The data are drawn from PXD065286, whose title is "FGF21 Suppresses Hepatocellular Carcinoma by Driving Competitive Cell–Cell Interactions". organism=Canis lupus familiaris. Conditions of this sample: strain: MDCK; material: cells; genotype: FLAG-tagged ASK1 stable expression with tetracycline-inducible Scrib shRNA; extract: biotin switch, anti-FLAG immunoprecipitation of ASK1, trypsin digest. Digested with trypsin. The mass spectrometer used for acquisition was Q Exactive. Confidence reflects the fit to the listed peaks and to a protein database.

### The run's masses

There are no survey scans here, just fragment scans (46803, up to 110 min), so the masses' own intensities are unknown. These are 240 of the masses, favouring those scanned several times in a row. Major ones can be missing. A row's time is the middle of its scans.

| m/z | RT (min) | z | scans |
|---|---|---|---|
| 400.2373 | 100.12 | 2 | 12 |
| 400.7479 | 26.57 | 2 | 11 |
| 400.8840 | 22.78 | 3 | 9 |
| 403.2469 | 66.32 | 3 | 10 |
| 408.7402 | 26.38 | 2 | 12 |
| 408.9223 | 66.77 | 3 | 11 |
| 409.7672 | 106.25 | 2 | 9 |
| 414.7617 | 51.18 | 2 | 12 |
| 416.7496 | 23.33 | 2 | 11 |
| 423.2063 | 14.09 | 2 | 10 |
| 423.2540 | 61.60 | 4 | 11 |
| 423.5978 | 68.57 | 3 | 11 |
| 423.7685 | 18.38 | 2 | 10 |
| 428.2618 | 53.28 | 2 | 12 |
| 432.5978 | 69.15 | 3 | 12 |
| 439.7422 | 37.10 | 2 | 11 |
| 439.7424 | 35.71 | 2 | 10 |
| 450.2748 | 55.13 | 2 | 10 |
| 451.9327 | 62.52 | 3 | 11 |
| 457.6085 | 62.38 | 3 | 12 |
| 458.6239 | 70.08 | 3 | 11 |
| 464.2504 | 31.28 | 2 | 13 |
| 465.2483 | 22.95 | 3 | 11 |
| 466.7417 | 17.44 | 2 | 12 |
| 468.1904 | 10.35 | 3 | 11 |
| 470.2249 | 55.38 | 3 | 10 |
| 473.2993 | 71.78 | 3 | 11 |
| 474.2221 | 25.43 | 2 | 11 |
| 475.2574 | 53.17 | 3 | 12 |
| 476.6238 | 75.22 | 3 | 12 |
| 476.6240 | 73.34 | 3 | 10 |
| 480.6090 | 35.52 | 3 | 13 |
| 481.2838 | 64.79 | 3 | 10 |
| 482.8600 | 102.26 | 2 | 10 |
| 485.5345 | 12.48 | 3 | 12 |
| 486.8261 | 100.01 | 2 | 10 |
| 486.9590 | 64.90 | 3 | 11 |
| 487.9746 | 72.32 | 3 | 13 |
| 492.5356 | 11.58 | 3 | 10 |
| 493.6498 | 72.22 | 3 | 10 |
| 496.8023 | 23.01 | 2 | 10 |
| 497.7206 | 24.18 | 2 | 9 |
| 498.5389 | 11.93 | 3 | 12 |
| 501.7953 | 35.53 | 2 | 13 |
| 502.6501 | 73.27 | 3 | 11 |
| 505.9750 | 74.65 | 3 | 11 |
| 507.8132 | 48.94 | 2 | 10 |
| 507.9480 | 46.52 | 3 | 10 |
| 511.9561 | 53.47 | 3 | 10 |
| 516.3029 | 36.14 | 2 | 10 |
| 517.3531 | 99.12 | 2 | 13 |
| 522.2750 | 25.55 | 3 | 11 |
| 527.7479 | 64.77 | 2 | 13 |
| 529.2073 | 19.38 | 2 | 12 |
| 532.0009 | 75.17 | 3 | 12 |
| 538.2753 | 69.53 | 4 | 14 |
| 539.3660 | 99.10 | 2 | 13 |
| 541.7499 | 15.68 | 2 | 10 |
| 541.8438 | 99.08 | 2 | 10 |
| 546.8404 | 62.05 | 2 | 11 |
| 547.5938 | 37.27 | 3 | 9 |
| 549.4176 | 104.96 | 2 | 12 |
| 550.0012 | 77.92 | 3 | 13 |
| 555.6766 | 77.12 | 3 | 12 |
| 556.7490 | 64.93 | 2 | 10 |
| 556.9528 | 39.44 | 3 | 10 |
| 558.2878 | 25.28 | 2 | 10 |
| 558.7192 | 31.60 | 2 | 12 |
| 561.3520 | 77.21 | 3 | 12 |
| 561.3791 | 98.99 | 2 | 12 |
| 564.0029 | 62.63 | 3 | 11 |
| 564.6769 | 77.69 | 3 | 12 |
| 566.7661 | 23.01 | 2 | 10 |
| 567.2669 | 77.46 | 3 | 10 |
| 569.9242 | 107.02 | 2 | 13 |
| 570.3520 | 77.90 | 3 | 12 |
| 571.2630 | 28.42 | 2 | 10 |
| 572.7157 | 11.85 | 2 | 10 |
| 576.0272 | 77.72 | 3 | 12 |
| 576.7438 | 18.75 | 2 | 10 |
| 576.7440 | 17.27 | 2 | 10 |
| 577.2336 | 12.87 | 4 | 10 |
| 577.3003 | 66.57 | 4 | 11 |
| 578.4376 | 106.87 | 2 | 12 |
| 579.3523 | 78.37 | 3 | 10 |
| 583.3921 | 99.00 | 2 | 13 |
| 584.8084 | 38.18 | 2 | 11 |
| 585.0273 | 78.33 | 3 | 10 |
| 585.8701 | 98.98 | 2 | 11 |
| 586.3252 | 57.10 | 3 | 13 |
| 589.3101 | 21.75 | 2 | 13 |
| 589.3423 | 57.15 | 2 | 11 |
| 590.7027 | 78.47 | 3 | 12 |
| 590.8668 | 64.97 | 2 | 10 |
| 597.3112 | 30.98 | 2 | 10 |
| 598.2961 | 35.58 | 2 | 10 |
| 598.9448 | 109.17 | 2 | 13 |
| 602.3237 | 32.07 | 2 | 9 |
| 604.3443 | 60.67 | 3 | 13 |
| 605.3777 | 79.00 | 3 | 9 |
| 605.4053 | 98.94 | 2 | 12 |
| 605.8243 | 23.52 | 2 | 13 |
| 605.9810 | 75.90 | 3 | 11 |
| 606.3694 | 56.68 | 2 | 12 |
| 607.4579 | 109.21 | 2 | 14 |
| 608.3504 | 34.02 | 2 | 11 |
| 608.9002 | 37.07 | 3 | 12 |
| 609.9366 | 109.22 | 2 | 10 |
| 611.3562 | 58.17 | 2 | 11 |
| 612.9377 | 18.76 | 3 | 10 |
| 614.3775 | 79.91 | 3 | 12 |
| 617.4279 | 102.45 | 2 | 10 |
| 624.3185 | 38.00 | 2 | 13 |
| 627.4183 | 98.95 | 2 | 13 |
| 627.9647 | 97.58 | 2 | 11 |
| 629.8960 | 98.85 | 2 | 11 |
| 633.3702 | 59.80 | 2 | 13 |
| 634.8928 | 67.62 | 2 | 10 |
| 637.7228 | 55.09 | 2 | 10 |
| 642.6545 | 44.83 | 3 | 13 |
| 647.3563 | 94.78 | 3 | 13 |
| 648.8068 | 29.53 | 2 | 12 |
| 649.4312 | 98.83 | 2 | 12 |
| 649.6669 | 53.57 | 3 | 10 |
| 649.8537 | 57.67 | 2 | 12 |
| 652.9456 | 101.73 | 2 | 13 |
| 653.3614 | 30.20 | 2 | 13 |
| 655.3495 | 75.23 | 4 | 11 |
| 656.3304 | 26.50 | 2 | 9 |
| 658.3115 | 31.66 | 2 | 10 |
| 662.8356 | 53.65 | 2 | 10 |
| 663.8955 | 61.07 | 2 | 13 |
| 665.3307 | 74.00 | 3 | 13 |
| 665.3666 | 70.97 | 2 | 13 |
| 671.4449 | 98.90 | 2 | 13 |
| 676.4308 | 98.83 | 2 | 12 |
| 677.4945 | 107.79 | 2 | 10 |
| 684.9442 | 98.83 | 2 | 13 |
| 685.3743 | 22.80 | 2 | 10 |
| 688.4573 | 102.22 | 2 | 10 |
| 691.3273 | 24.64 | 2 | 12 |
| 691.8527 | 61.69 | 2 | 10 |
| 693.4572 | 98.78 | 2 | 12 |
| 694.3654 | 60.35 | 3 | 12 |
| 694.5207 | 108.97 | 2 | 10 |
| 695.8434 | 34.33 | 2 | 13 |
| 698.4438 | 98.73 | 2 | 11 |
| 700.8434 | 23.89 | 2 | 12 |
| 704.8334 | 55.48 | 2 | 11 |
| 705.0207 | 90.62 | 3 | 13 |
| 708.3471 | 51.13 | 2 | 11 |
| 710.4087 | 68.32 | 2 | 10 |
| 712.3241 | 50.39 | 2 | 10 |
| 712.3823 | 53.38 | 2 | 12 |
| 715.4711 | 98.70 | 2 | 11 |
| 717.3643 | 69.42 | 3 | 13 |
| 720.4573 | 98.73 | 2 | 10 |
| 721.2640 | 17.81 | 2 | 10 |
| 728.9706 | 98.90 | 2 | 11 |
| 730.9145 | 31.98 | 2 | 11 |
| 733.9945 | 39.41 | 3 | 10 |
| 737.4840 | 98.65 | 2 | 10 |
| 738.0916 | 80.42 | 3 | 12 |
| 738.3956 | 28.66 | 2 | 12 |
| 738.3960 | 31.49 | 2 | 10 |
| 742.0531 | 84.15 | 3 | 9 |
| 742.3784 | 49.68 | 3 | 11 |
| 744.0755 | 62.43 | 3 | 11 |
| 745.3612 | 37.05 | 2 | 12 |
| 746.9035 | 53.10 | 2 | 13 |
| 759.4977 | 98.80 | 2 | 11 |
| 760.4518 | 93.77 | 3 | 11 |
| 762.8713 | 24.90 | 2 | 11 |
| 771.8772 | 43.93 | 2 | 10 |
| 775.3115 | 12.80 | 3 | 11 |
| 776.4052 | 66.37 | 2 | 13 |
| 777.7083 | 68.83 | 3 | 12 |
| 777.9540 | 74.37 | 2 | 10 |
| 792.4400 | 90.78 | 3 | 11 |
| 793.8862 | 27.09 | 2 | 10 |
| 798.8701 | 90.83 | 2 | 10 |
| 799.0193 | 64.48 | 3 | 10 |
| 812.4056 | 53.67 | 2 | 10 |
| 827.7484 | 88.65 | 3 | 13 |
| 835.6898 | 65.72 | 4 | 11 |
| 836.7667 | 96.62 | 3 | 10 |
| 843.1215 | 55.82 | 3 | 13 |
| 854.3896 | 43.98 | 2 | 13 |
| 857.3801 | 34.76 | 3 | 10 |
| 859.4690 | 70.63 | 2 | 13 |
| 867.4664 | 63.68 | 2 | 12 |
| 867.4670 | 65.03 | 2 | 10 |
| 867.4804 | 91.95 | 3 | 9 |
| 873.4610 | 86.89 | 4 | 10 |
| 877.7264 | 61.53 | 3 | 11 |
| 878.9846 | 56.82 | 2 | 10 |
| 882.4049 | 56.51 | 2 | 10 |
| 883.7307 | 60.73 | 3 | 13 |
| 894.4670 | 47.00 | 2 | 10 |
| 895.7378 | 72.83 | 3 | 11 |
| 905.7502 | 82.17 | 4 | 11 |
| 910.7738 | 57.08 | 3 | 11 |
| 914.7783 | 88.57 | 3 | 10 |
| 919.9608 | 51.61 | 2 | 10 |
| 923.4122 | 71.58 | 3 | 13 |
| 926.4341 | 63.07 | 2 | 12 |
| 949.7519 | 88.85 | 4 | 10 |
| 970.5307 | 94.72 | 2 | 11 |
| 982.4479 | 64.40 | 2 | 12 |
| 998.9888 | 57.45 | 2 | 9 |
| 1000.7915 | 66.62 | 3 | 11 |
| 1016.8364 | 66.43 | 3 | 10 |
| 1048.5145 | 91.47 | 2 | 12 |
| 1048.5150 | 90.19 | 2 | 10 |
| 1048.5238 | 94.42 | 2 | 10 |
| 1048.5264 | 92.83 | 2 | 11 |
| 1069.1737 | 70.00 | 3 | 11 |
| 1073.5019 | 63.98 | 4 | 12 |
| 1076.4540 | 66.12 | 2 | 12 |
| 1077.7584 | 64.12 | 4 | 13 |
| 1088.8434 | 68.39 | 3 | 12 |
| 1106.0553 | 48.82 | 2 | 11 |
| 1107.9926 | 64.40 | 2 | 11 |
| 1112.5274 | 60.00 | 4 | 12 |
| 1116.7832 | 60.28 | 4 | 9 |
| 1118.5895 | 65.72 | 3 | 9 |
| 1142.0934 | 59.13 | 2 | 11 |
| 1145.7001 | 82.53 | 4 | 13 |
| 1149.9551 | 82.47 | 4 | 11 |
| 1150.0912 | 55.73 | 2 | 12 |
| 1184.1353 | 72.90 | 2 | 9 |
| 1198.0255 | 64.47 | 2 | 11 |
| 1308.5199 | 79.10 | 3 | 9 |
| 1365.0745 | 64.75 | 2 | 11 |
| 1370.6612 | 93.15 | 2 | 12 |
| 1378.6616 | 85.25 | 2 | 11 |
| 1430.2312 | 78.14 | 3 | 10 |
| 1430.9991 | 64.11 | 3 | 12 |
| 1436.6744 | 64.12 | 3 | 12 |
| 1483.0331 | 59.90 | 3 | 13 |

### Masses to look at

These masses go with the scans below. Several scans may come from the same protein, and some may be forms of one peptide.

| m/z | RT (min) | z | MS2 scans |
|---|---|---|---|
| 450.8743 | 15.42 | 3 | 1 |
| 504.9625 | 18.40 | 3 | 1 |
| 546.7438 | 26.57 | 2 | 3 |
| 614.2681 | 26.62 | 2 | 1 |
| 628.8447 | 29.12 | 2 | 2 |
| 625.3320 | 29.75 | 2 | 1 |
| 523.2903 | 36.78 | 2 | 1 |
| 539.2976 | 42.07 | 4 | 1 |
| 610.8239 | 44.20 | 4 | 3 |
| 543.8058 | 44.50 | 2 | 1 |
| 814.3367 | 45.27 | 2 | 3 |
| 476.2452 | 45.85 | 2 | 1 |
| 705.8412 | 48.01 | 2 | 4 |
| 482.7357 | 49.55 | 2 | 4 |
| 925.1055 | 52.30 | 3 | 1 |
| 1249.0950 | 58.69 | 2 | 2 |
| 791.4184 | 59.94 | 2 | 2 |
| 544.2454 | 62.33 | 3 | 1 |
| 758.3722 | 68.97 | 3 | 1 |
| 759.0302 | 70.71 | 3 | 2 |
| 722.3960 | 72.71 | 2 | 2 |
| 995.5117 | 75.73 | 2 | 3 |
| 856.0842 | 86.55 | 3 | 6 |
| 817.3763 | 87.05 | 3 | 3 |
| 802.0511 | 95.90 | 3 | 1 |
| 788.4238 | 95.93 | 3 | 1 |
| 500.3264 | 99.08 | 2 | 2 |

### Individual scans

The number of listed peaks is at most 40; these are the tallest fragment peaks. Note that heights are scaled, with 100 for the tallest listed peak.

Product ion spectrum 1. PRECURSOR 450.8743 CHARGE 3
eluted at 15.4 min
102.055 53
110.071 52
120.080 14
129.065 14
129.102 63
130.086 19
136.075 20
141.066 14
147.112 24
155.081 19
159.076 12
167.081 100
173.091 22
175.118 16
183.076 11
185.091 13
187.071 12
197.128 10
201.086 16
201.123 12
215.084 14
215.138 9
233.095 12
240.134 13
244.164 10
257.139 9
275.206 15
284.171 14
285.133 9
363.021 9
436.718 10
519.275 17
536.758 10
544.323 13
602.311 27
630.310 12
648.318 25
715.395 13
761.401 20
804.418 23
Assignment: EMEAELEDEKK 0.99
From: Myosin-9 (MYH9, Q258K2)
Fragment matches:
102.055	a1
129.102	y1-H2O
130.086	y1-NH3
147.112	y1
233.095	a2
275.206	y2
436.718	y7-H2O++
519.275	y4
536.758	y9-H2O++
630.310	y5-H2O
648.318	y5
761.401	y6

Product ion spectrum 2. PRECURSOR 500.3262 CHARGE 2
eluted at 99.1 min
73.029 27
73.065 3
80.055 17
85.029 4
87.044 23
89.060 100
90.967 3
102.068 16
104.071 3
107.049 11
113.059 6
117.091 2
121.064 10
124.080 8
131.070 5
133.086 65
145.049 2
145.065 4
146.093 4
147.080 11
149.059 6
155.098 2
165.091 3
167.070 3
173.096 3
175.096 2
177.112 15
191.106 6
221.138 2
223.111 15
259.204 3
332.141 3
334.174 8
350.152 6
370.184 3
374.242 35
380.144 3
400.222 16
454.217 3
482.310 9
Assignment: unknown

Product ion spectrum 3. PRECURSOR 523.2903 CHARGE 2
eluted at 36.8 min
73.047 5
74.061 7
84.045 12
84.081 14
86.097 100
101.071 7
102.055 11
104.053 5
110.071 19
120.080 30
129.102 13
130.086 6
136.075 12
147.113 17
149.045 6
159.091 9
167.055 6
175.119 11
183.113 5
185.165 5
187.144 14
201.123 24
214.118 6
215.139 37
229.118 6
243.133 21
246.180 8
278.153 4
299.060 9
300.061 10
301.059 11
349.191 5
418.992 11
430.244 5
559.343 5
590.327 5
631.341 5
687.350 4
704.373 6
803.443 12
Assignment: LEVNLQAMK 0.99
From: Myosin-9 (MYH9, Q258K2)
Fragment matches:
84.045	immonium E-H2O
84.081	immonium K-NH3
86.097	immonium L/I
101.071	immonium Q
102.055	immonium E
104.053	immonium M
129.102	y1-H2O
130.086	y1-NH3
147.113	y1
201.123	EV-CO internal
214.118	VN internal
215.139	a2
229.118	EV internal
243.133	b2
278.153	y2
349.191	y3
590.327	y5
687.350	y6-NH3
704.373	y6
803.443	y7

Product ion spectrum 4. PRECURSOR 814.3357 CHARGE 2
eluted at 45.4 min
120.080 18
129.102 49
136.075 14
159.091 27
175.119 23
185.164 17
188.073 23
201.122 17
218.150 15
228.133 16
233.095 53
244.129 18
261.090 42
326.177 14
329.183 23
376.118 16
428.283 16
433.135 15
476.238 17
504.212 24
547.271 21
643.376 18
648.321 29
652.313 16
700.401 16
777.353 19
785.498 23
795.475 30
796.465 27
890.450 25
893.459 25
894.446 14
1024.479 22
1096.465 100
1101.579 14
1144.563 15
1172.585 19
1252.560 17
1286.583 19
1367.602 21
Assignment: MEDGVGC[+45.9877]LETAEEAK 0.90
From: Myosin-9 (MYH9, Q258K2)
Fragment matches:
129.102	y1-H2O
201.122	y2-NH3
218.150	y2
233.095	a2
261.090	b2
329.183	y3-H2O
376.118	b3
433.135	b4
476.238	y4
547.271	y5
648.321	y6
777.353	y7
890.450	y8
1096.465	y10
1252.560	y12
1367.602	y13

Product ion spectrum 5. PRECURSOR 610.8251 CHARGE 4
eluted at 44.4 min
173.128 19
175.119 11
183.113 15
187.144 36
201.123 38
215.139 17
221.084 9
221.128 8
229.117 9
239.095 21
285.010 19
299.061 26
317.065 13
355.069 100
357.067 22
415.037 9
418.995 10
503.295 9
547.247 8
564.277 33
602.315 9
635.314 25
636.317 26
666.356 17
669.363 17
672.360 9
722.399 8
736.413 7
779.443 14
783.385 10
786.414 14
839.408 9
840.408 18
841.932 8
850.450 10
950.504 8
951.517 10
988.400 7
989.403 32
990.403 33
Assignment: WSGPLSLQEVEERPQHALHVK 0.60
From: Phosphatidylethanolamine-binding protein 1 (PEBP1, Q3YIX4), if the peptide is right
Fragment matches:
672.360	y11++
786.414	y13++
841.932	y14-NH3++
850.450	y14++
950.504	y16++

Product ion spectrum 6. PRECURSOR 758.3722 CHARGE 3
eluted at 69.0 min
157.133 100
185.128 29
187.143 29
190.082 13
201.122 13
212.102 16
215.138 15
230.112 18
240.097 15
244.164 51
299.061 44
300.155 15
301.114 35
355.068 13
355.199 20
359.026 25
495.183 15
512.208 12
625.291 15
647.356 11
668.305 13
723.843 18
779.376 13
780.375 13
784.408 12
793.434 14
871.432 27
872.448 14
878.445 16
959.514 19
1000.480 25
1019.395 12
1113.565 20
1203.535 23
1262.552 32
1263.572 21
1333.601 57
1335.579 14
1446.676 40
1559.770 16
Assignment: AIDGQQTIIAC[+45.9877]IESHQFQPK 0.90
From: F-actin-capping protein subunit alpha (CAPZA1, A0A8C0SIZ0)
Fragment matches:
157.133	a2
185.128	b2
187.143	TI-CO internal
212.102	QT-H2O internal
215.138	TI internal
230.112	QT internal
244.164	y2
300.155	b3
301.114	DGQ internal
355.199	y3-NH3
647.356	y5
723.843	y12++
780.375	y13++
784.408	y6
871.432	y7
1000.480	y8
1113.565	y9
1262.552	y10
1333.601	y11
1446.676	y12
1559.770	y13

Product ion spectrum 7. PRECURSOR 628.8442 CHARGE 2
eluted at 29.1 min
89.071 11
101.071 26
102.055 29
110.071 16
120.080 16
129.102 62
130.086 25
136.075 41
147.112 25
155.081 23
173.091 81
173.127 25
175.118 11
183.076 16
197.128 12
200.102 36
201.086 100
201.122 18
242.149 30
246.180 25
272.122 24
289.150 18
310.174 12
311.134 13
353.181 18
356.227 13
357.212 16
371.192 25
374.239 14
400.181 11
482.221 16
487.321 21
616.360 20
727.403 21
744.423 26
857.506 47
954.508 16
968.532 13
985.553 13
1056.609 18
Assignment: AEAQLQELQVK 0.99
From: Myosin-9 (MYH9, Q258K2)
Fragment matches:
101.071	immonium Q
102.055	immonium E
129.102	y1-H2O
130.086	y1-NH3
147.112	y1
173.091	a2
183.076	b2-H2O
200.102	AQ internal
201.086	b2
242.149	QL internal
246.180	y2
272.122	b3
353.181	LQE-H2O internal
356.227	y3-H2O
357.212	y3-NH3
371.192	LQE internal
374.239	y3
400.181	b4
487.321	y4
616.360	y5
744.423	y6
857.506	y7
968.532	y8-NH3
1056.609	y9

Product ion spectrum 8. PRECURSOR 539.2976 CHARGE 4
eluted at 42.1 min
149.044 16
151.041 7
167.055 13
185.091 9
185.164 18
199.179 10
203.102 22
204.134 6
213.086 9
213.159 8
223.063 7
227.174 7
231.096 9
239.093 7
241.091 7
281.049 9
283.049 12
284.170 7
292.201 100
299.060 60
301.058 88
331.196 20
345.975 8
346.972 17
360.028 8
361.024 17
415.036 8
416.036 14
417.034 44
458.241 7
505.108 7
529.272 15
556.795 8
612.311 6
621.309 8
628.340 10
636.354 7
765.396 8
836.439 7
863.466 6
Assignment: TENTKKVIQYLAHVASSHK 0.90
From: Myosin-9 (MYH9, Q258K2)
Fragment matches:
203.102	a2
213.086	b2-H2O
231.096	b2
284.170	y2
458.241	y4
529.272	y5
556.795	y10++
612.311	y11-NH3++
628.340	y6
765.396	y7
836.439	y8

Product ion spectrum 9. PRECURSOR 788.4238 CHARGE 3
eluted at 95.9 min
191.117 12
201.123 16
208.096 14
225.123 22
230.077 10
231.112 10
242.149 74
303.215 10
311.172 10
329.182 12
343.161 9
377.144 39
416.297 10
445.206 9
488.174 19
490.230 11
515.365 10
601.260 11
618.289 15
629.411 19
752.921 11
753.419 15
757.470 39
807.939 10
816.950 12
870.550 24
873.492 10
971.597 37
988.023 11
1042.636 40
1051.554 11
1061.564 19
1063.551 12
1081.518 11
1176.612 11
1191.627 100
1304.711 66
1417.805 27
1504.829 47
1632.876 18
Assignment: IQFNDLQSLLC[+45.9877]ATLQNVLRK 0.90
From: Importin subunit beta-1 (KPNB1, A0A8C0Q8I4)
Fragment matches:
201.123	SL internal
225.123	b2-NH3
230.077	ND internal
242.149	b2
303.215	y2
311.172	LQS-H2O internal
329.182	LQS internal
343.161	NDL internal
377.144	FND internal
416.297	y3
490.230	FNDL internal
515.365	y4
601.260	b5-NH3
618.289	b5
629.411	y5
752.921	y13++
753.419	y13++ isotope
757.470	y6
807.939	y14-H2O++
816.950	y14++
870.550	y7
873.492	y15++
971.597	y8
988.023	y17++
1042.636	y9
1061.564	y18++
1191.627	y10
1304.711	y11
1417.805	y12
1504.829	y13
1632.876	y14

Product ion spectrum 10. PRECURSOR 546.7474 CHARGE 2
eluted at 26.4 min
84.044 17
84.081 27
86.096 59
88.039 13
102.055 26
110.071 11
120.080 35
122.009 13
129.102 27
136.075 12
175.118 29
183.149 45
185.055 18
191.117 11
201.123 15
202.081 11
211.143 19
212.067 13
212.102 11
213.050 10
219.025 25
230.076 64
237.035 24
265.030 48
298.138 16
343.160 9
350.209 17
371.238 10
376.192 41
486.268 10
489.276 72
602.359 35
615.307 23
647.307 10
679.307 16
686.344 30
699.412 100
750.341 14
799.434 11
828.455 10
Assignment: C[+45.9877]DEPILSNR 0.90
From: Phosphatidylethanolamine-binding protein 1 (PEBP1, Q3YIX4)
Fragment matches:
84.044	immonium E-H2O
86.096	immonium L/I
88.039	immonium D
102.055	immonium E
122.009	a1
175.118	y1
183.149	PI-CO internal
201.123	LS internal
202.081	SN internal
211.143	PI internal
237.035	a2
265.030	b2
350.209	y6++
376.192	y3
489.276	y4
602.359	y5
699.412	y6
828.455	y7

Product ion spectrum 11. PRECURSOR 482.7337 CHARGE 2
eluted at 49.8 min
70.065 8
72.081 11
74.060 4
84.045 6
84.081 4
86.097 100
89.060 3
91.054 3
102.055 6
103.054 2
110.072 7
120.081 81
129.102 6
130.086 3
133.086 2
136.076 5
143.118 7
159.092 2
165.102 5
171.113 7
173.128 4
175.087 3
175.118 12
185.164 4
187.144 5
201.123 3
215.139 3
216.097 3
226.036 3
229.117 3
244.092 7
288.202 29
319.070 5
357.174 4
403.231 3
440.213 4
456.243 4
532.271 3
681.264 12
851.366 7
Assignment: LGLC[+45.9877]EDLR 0.90
From: Integrin beta (ITGB4, A0A8C0M6I2)
Fragment matches:
84.045	immonium E-H2O
86.097	immonium L/I
102.055	immonium E
143.118	a2
171.113	b2
175.118	y1
201.123	DL-CO internal
229.117	DL internal
288.202	y2
403.231	y3
532.271	y4
681.264	y5
851.366	y7

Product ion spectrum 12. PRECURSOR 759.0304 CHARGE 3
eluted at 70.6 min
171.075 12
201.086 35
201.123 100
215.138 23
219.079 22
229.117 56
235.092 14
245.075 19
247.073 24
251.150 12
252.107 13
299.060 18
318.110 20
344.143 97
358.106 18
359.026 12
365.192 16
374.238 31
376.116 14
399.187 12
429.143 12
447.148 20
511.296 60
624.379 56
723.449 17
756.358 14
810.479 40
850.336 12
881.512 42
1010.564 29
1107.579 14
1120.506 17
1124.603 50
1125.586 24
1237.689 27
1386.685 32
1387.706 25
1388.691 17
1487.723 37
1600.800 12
Assignment: VEDMAELTC[+45.9877]LNEASVLHNLK 0.90
From: Myosin-9 (MYH9, Q258K2)
Fragment matches:
201.086	AE internal
201.123	a2
215.138	LT internal
219.079	DM-CO internal
229.117	b2
245.075	ED internal
247.073	DM internal
251.150	LH internal
252.107	HN internal
318.110	DMA internal
344.143	b3
358.106	EDM-H2O internal
365.192	LHN internal
374.238	y3
376.116	EDM internal
511.296	y4
624.379	y5
723.449	y6
810.479	y7
881.512	y8
1010.564	y9
1107.579	y10-NH3
1124.603	y10
1237.689	y11
1386.685	y12
1487.723	y13
1600.800	y14

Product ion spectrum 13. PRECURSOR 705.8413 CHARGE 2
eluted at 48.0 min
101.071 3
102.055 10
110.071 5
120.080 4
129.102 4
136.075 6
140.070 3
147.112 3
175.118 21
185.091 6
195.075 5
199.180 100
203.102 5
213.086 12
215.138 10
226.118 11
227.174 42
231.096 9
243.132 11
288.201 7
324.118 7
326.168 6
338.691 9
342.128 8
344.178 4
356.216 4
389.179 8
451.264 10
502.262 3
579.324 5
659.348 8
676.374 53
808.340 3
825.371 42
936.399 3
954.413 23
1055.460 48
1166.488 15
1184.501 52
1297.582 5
Assignment: LLDVGYC[+45.9877]EPSLR 0.40
From: URB2 ribosome biogenesis homolog (URB2, A0A8C0PZ90), if the peptide is right
Fragment matches:
102.055	immonium E
136.075	immonium Y
175.118	y1
185.091	PS internal
199.180	a2
227.174	b2
288.201	y2
1166.488	y10-H2O
1184.501	y10
1297.582	y11

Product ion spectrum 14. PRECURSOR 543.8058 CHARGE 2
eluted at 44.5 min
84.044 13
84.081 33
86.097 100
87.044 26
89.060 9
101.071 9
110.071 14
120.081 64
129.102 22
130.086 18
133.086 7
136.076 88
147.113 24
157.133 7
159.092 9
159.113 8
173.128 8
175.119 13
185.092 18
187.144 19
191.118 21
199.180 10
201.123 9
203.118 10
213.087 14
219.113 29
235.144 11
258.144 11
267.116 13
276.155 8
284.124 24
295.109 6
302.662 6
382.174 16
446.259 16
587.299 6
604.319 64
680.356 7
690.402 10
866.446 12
Assignment: DPALTSILEK 0.99
From: Carboxypeptidase A1 (CPA4, A0A8C0PH37)
Fragment matches:
84.044	immonium E-H2O
84.081	immonium K-NH3
86.097	immonium L/I
129.102	y1-H2O
130.086	y1-NH3
147.113	y1
185.092	a2
213.087	b2
258.144	y2-H2O
276.155	y2
284.124	b3
680.356	b7-H2O
690.402	y6

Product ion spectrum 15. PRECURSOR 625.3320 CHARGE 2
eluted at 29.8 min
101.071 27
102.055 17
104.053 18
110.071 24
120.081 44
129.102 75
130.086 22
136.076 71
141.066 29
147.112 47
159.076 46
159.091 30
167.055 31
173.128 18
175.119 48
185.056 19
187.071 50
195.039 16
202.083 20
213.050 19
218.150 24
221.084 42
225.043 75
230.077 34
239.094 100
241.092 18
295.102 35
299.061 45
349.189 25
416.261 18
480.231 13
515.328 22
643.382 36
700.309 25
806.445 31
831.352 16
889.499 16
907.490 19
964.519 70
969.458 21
Assignment: GEVGTYQVQLR 0.99
From: Integrin beta (ITGB4, A0A8C0M6I2)
Fragment matches:
101.071	immonium Q
102.055	immonium E
136.076	immonium Y
159.076	a2
175.119	y1
187.071	b2
416.261	y3
515.328	y4
643.382	y5
806.445	y6
907.490	y7
964.519	y8
Probable co-eluting peptide: DNSTMGYMMAK, charge 2, m/z 624.76; its peaks: y1 147.112, y2 218.150, b2 230.077, y3 349.189, y4 480.231, y6 700.309, y7 831.352

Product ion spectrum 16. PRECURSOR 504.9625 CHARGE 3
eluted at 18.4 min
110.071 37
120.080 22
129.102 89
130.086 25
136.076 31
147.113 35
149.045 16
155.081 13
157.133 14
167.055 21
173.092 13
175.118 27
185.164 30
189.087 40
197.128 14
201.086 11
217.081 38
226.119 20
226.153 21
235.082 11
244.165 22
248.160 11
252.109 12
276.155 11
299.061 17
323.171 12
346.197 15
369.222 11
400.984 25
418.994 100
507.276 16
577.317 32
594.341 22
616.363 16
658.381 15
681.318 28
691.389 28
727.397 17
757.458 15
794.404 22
Assignment: KKAEAQLQELQVK 0.90
From: Myosin-9 (MYH9, Q258K2)
Fragment matches:
129.102	b2++
130.086	y1-NH3
147.113	y1
244.165	y4++
616.363	y5
727.397	y6-NH3

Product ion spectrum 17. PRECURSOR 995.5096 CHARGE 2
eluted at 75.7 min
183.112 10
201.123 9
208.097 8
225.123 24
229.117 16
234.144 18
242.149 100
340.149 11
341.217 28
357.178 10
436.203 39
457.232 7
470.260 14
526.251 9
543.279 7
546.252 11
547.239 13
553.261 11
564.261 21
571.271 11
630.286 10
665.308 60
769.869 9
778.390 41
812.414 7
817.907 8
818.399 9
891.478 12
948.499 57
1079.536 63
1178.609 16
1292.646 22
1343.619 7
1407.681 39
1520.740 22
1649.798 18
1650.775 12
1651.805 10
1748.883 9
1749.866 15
Assignment: LQVELDNVMGLLTQSDSK 0.99
From: Myosin-9 (MYH9, Q258K2)
Fragment matches:
201.123	VE-CO internal
225.123	b2-NH3
229.117	VE internal
234.144	y2
242.149	b2
341.217	b3
357.178	QVE internal
436.203	y4
457.232	VELD internal
470.260	b4
546.252	y5-H2O
547.239	y5-NH3
564.261	y5
665.308	y6
778.390	y7
812.414	b7
891.478	y8
948.499	y9
1079.536	y10
1178.609	y11
1292.646	y12
1407.681	y13
1649.798	y15
1748.883	y16

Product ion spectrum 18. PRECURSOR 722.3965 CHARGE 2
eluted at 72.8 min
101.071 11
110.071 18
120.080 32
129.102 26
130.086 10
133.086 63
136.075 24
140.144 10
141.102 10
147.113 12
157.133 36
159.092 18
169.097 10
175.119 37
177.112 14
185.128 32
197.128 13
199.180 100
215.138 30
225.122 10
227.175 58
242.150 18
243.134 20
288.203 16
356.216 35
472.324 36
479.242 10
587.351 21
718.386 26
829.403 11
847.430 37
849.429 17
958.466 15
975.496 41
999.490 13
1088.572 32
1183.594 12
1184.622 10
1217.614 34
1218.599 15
Assignment: LLELQEMDALLR 0.99
From: Integrin beta (ITGB4, A0A8C0M6I2)
Fragment matches:
101.071	immonium Q
157.133	AL-CO internal
175.119	y1
185.128	AL internal
199.180	a2
215.138	LE-CO internal
225.122	LE-H2O internal
227.175	b2
242.150	LQ internal
243.134	LE internal
288.203	y2
356.216	b3
472.324	y4
479.242	y8-H2O++
587.351	y5
718.386	y6
847.430	y7
958.466	y8-NH3
975.496	y8
1088.572	y9
1217.614	y10

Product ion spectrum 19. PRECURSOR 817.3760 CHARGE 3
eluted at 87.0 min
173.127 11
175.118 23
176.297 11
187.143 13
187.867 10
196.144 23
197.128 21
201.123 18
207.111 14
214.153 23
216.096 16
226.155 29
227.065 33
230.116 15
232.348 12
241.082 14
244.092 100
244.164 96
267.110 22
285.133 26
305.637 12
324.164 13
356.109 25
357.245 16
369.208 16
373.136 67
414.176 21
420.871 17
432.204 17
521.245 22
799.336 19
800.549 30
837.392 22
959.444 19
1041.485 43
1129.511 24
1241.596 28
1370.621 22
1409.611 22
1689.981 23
Assignment: DQELYFFHELSPGSC[+45.9877]FFLPK 0.90
From: threonine--tRNA ligase (TARS1, A0A8P0TGA2)
Fragment matches:
173.127	LS-CO internal
201.123	LS internal
216.096	a2
226.155	y2-H2O
227.065	b2-NH3
244.092	b2
244.164	y2
285.133	FH internal
356.109	b3-NH3
357.245	y3
373.136	b3
414.176	FHE internal
521.245	y9++
1041.485	y9
1241.596	y11
1370.621	y12
1409.611	b11

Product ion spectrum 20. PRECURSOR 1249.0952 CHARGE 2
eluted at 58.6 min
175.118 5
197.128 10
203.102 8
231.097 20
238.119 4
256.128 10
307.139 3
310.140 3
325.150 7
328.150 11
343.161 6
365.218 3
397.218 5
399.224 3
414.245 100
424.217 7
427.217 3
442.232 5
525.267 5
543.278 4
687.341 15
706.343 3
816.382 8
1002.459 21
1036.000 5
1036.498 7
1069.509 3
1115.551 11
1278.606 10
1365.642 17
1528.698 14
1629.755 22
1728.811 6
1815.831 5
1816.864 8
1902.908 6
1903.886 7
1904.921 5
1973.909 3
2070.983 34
Assignment: no peptide assigned

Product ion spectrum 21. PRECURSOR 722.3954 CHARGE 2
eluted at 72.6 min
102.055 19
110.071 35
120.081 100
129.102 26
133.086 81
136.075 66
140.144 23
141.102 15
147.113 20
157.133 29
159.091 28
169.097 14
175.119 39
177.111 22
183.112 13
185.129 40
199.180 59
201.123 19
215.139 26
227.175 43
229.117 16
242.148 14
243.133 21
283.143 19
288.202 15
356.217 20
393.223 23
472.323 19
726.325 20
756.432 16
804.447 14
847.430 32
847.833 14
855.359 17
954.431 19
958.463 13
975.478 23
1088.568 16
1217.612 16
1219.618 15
The same precursor as scan 18 and at about the same time. The peaks in common include scan 18's b3, y1, y2, y4, y7, y8, y9 and y10.
Assignment: LLELQEMDALLR 0.99
From: Integrin beta (ITGB4, A0A8C0M6I2)
Fragment matches:
102.055	immonium E
175.119	y1
199.180	a2
227.175	b2
288.202	y2
356.217	b3
472.323	y4
847.430	y7
958.463	y8-NH3
975.478	y8
1088.568	y9
1217.612	y10

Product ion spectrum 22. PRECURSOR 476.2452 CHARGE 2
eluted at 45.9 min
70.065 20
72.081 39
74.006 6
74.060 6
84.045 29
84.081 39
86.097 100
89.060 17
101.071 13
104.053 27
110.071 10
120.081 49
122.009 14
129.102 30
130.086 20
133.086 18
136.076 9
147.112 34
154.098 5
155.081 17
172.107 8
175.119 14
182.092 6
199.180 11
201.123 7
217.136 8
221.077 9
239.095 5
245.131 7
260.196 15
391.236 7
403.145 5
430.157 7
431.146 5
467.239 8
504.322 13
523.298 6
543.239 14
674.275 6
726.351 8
Assignment: QAC[+45.9877]VLMIK 0.90
From: Myosin-9 (MYH9, Q258K2)
Fragment matches:
72.081	immonium V
84.045	immonium Q-NH3
84.081	immonium K-NH3
86.097	immonium L/I
101.071	a1
104.053	immonium M
129.102	y1-H2O
130.086	y1-NH3
147.112	y1
172.107	a2
182.092	b2-H2O
217.136	LM-CO internal
245.131	LM internal
260.196	y2
391.236	y3
430.157	b4-H2O
431.146	b4-NH3
467.239	precursor-H2O++
504.322	y4
543.239	b5-H2O
674.275	b6-H2O

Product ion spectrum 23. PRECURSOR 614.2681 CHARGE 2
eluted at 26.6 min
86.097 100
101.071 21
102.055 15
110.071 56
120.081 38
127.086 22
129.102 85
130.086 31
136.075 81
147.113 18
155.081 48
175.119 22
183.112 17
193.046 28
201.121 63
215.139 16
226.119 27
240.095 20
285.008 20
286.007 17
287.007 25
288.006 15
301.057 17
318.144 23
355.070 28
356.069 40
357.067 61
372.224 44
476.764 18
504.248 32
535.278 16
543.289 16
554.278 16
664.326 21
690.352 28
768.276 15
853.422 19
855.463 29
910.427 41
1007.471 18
Assignment: C[+45.9877]APGYFGNPQK 0.90
From: Laminin subunit alpha-3 (LAMA3, A0A8C0P419)
Fragment matches:
101.071	immonium Q
120.081	immonium F
129.102	y1-H2O
130.086	y1-NH3
136.075	immonium Y
147.113	y1
193.046	a2
226.119	APG internal
318.144	PGY internal
372.224	y3
504.248	y9++
543.289	y5
690.352	y6
853.422	y7
910.427	y8

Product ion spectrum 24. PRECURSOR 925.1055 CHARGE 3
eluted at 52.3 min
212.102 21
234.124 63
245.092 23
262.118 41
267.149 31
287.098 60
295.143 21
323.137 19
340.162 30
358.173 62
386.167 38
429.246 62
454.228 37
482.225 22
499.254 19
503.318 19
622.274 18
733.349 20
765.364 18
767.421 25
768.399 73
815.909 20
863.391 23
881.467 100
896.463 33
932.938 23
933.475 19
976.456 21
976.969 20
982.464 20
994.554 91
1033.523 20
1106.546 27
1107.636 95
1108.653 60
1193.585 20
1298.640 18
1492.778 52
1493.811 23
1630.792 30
Assignment: NFTSQMLSSFPSQHGDLGAPQNPNAK 0.90
From: Integrin beta (ITGB4, A0A8C0M6I2)
Fragment matches:
234.124	a2
245.092	b2-NH3
262.118	b2
340.162	PQN internal
429.246	y4
768.399	y7
815.909	y16++
896.463	y9
932.938	y18++
976.456	y19++
1106.546	y11-H2O
1630.792	y16

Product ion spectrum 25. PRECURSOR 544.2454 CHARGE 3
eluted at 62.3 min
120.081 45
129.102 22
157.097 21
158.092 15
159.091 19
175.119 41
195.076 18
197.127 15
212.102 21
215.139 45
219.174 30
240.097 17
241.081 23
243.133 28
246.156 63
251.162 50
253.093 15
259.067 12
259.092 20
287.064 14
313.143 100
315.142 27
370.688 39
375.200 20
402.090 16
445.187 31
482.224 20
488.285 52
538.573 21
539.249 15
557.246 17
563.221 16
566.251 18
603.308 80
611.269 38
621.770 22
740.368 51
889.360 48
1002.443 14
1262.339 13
Assignment: QELEEIC[+45.9877]HDLEAR 0.90
From: Myosin-9 (MYH9, Q258K2)
Fragment matches:
158.092	y1-NH3
175.119	y1
215.139	EL-CO internal
240.097	b2-H2O
241.081	b2-NH3
243.133	EL internal
246.156	y2
253.093	HD internal
259.067	C[+45.9877]H-CO internal
259.092	EE internal
287.064	C[+45.9877]H internal
370.688	y6++
375.200	y3
402.090	C[+45.9877]HD internal
445.187	y7++
482.224	b4-H2O
488.285	y4
538.573	precursor-NH3+++
557.246	y9-H2O++
563.221	b9-H2O++
566.251	y9++
603.308	y5
611.269	b5-H2O
621.770	y10-H2O++
740.368	y6
889.360	y7
1002.443	y8

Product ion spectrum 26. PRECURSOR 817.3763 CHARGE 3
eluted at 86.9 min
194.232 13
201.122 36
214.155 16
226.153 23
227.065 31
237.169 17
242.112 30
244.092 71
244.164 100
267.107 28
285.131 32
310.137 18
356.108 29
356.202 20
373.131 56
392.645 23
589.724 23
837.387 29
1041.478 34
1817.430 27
The same precursor as scan 19 and at about the same time. The peaks in common include that scan's b2, b3, y2 and y9.
Assignment: DQELYFFHELSPGSC[+45.9877]FFLPK 0.60
From: threonine--tRNA ligase (TARS1, A0A8P0TGA2), if the peptide is right
Fragment matches:
201.122	LS internal
226.153	y2-H2O
227.065	b2-NH3
242.112	SPG internal
244.092	b2
244.164	y2
267.107	HE internal
356.108	b3-NH3
373.131	b3
1041.478	y9

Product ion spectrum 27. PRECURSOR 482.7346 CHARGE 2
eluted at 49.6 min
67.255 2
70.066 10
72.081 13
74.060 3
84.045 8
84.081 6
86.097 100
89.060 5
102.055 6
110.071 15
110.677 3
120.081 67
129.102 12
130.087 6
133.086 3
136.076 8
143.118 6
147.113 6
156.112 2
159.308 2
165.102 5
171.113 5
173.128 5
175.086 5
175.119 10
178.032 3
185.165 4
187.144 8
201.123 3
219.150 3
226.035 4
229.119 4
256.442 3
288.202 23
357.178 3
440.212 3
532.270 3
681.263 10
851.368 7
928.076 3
The same precursor as scan 11 and at about the same time. The peaks in common include scan 11's b2, y1, y2, y4, y5 and y7.
Assignment: LGLC[+45.9877]EDLR 0.90
From: Integrin beta (ITGB4, A0A8C0M6I2)
Fragment matches:
84.045	immonium E-H2O
86.097	immonium L/I
102.055	immonium E
143.118	a2
171.113	b2
175.119	y1
201.123	DL-CO internal
229.119	DL internal
288.202	y2
532.270	y4
681.263	y5
851.368	y7

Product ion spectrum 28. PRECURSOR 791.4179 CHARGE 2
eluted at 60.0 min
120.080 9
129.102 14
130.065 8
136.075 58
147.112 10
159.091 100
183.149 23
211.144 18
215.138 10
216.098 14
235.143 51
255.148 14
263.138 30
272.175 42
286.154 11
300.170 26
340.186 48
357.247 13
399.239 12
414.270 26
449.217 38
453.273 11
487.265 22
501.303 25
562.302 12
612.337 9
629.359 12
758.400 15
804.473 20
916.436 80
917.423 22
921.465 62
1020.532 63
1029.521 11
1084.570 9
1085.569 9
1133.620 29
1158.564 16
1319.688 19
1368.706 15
Assignment: YVWLVYEQSGPLK 0.99
From: Phosphatidylethanolamine-binding protein 1 (PEBP1, Q3YIX4)
Fragment matches:
129.102	y1-H2O
136.075	immonium Y
147.112	y1
159.091	immonium W
183.149	PL-CO internal
211.144	PL internal
216.098	QS internal
235.143	a2
263.138	b2
272.175	WL-CO internal
286.154	VW internal
300.170	WL internal
357.247	y3
399.239	VWL internal
414.270	y4
449.217	b3
501.303	y5
562.302	b4
612.337	y6-NH3
629.359	y6
758.400	y7
921.465	y8
1020.532	y9
1133.620	y10
1319.688	y11

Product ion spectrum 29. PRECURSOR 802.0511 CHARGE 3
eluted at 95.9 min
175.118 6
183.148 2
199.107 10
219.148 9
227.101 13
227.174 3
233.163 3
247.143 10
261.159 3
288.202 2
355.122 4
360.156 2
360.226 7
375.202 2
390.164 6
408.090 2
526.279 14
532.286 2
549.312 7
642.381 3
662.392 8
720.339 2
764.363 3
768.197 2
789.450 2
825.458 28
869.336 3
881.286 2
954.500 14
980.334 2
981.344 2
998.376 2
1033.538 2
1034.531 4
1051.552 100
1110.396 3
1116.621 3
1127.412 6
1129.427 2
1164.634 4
Assignment: VFIMDNC[+45.9877]EELIPEYLNFIR 0.90
From: Heat shock protein 90 alpha family class A member 1 (HSP90AA1, A0A8C0S0X3)
Fragment matches:
175.118	y1
199.107	PE-CO internal
219.148	a2
227.101	PE internal
227.174	LI internal
233.163	FI-CO internal
247.143	b2
261.159	FI internal
288.202	y2
360.156	IMD internal
360.226	b3
375.202	LNF internal
390.164	PEY internal
408.090	C[+45.9877]EE internal
526.279	y8++
532.286	y4-NH3
549.312	y4
662.392	y5
720.339	b6
764.363	PEYLNF internal
825.458	y6
869.336	b7
954.500	y7
981.344	b8-NH3
998.376	b8
1033.538	y8-H2O
1034.531	y8-NH3
1051.552	y8
1110.396	b9-NH3
1127.412	b9
1164.634	y9

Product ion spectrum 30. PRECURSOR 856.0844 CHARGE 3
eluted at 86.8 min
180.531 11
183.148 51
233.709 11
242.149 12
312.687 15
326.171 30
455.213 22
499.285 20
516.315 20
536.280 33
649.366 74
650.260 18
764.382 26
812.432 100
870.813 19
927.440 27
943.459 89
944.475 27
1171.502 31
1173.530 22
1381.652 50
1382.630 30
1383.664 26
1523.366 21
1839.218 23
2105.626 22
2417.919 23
Assignment: HGLEVIYMIEPIDEYC[+45.9877]VQQLK 0.90
From: Heat shock protein 90 alpha family class A member 1 (HSP90AA1, A0A8C0S0X3)
Fragment matches:
242.149	QL internal
326.171	PID internal
455.213	EPID internal
499.285	y4-NH3
516.315	y4
536.280	b5
649.366	b6
764.382	y6
812.432	b7
927.440	y7
943.459	b8
1171.502	y9
1381.652	y11

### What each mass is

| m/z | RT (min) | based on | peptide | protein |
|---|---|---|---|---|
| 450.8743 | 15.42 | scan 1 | EMEAELEDEKK | MYH9 |
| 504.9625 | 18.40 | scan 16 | KKAEAQLQELQVK | MYH9 |
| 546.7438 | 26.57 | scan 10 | C[+45.9877]DEPILSNR | PEBP1 |
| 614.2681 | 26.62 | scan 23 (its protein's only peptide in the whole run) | C[+45.9877]APGYFGNPQK | LAMA3 (rests on one peptide) |
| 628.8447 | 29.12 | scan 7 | AEAQLQELQVK | MYH9 |
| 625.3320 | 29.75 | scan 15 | GEVGTYQVQLR | ITGB4 |
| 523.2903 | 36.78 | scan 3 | LEVNLQAMK | MYH9 |
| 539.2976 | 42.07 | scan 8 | TENTKKVIQYLAHVASSHK | MYH9 |
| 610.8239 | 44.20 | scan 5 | WSGPLSLQEVEERPQHALHVK (uncertain) | PEBP1, if the peptide is right |
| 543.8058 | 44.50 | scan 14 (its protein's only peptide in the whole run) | DPALTSILEK | CPA4 (rests on one peptide) |
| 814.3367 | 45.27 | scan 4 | MEDGVGC[+45.9877]LETAEEAK | MYH9 |
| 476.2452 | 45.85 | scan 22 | QAC[+45.9877]VLMIK | MYH9 |
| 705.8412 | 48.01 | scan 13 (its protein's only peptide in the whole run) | LLDVGYC[+45.9877]EPSLR (only a guess) | URB2, if the peptide is right (rests on one peptide) |
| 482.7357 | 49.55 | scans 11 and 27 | LGLC[+45.9877]EDLR | ITGB4 |
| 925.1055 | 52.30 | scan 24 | NFTSQMLSSFPSQHGDLGAPQNPNAK | ITGB4 |
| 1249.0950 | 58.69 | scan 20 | unassigned | - |
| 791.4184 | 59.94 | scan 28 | YVWLVYEQSGPLK | PEBP1 |
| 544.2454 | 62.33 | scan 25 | QELEEIC[+45.9877]HDLEAR | MYH9 |
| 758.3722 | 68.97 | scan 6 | AIDGQQTIIAC[+45.9877]IESHQFQPK | CAPZA1 |
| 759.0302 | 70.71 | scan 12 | VEDMAELTC[+45.9877]LNEASVLHNLK | MYH9 |
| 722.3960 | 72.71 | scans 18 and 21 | LLELQEMDALLR | ITGB4 |
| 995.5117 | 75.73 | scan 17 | LQVELDNVMGLLTQSDSK | MYH9 |
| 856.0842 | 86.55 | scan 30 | HGLEVIYMIEPIDEYC[+45.9877]VQQLK | HSP90AA1 |
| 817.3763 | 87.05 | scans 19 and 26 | DQELYFFHELSPGSC[+45.9877]FFLPK | TARS1 |
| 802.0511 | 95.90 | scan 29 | VFIMDNC[+45.9877]EELIPEYLNFIR | HSP90AA1 |
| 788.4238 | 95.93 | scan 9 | IQFNDLQSLLC[+45.9877]ATLQNVLRK | KPNB1 |
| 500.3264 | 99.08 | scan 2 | unassigned | - |

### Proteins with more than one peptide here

- Scans 1, 3, 4, 7, 8, 12, 16, 17, 22 and 25: 10 peptides of Myosin-9 (MYH9, Q258K2). These scans cover residues 83-102, 181-199, 738-745, 911-923, 1248-1260, 1278-1295, 1373-1387, 1558-1566 and 1593-1603 of its 1960 residues.
- Scans 10 and 28: 2 peptides of Phosphatidylethanolamine-binding protein 1 (PEBP1, Q3YIX4). These scans cover residues 120-141 of its 187 residues. Scan 5 may belong here too.
- Scans 11, 15, 18, 21, 24 and 27: 4 peptides of Integrin beta (ITGB4, A0A8C0M6I2). These scans cover residues 403-413, 624-631, 1062-1073 and 1112-1137 of its 1817 residues.
- Scans 29 and 30: 2 peptides of Heat shock protein 90 alpha family class A member 1 (HSP90AA1, A0A8C0S0X3). These scans cover residues 369-387 and 515-535 of its 733 residues.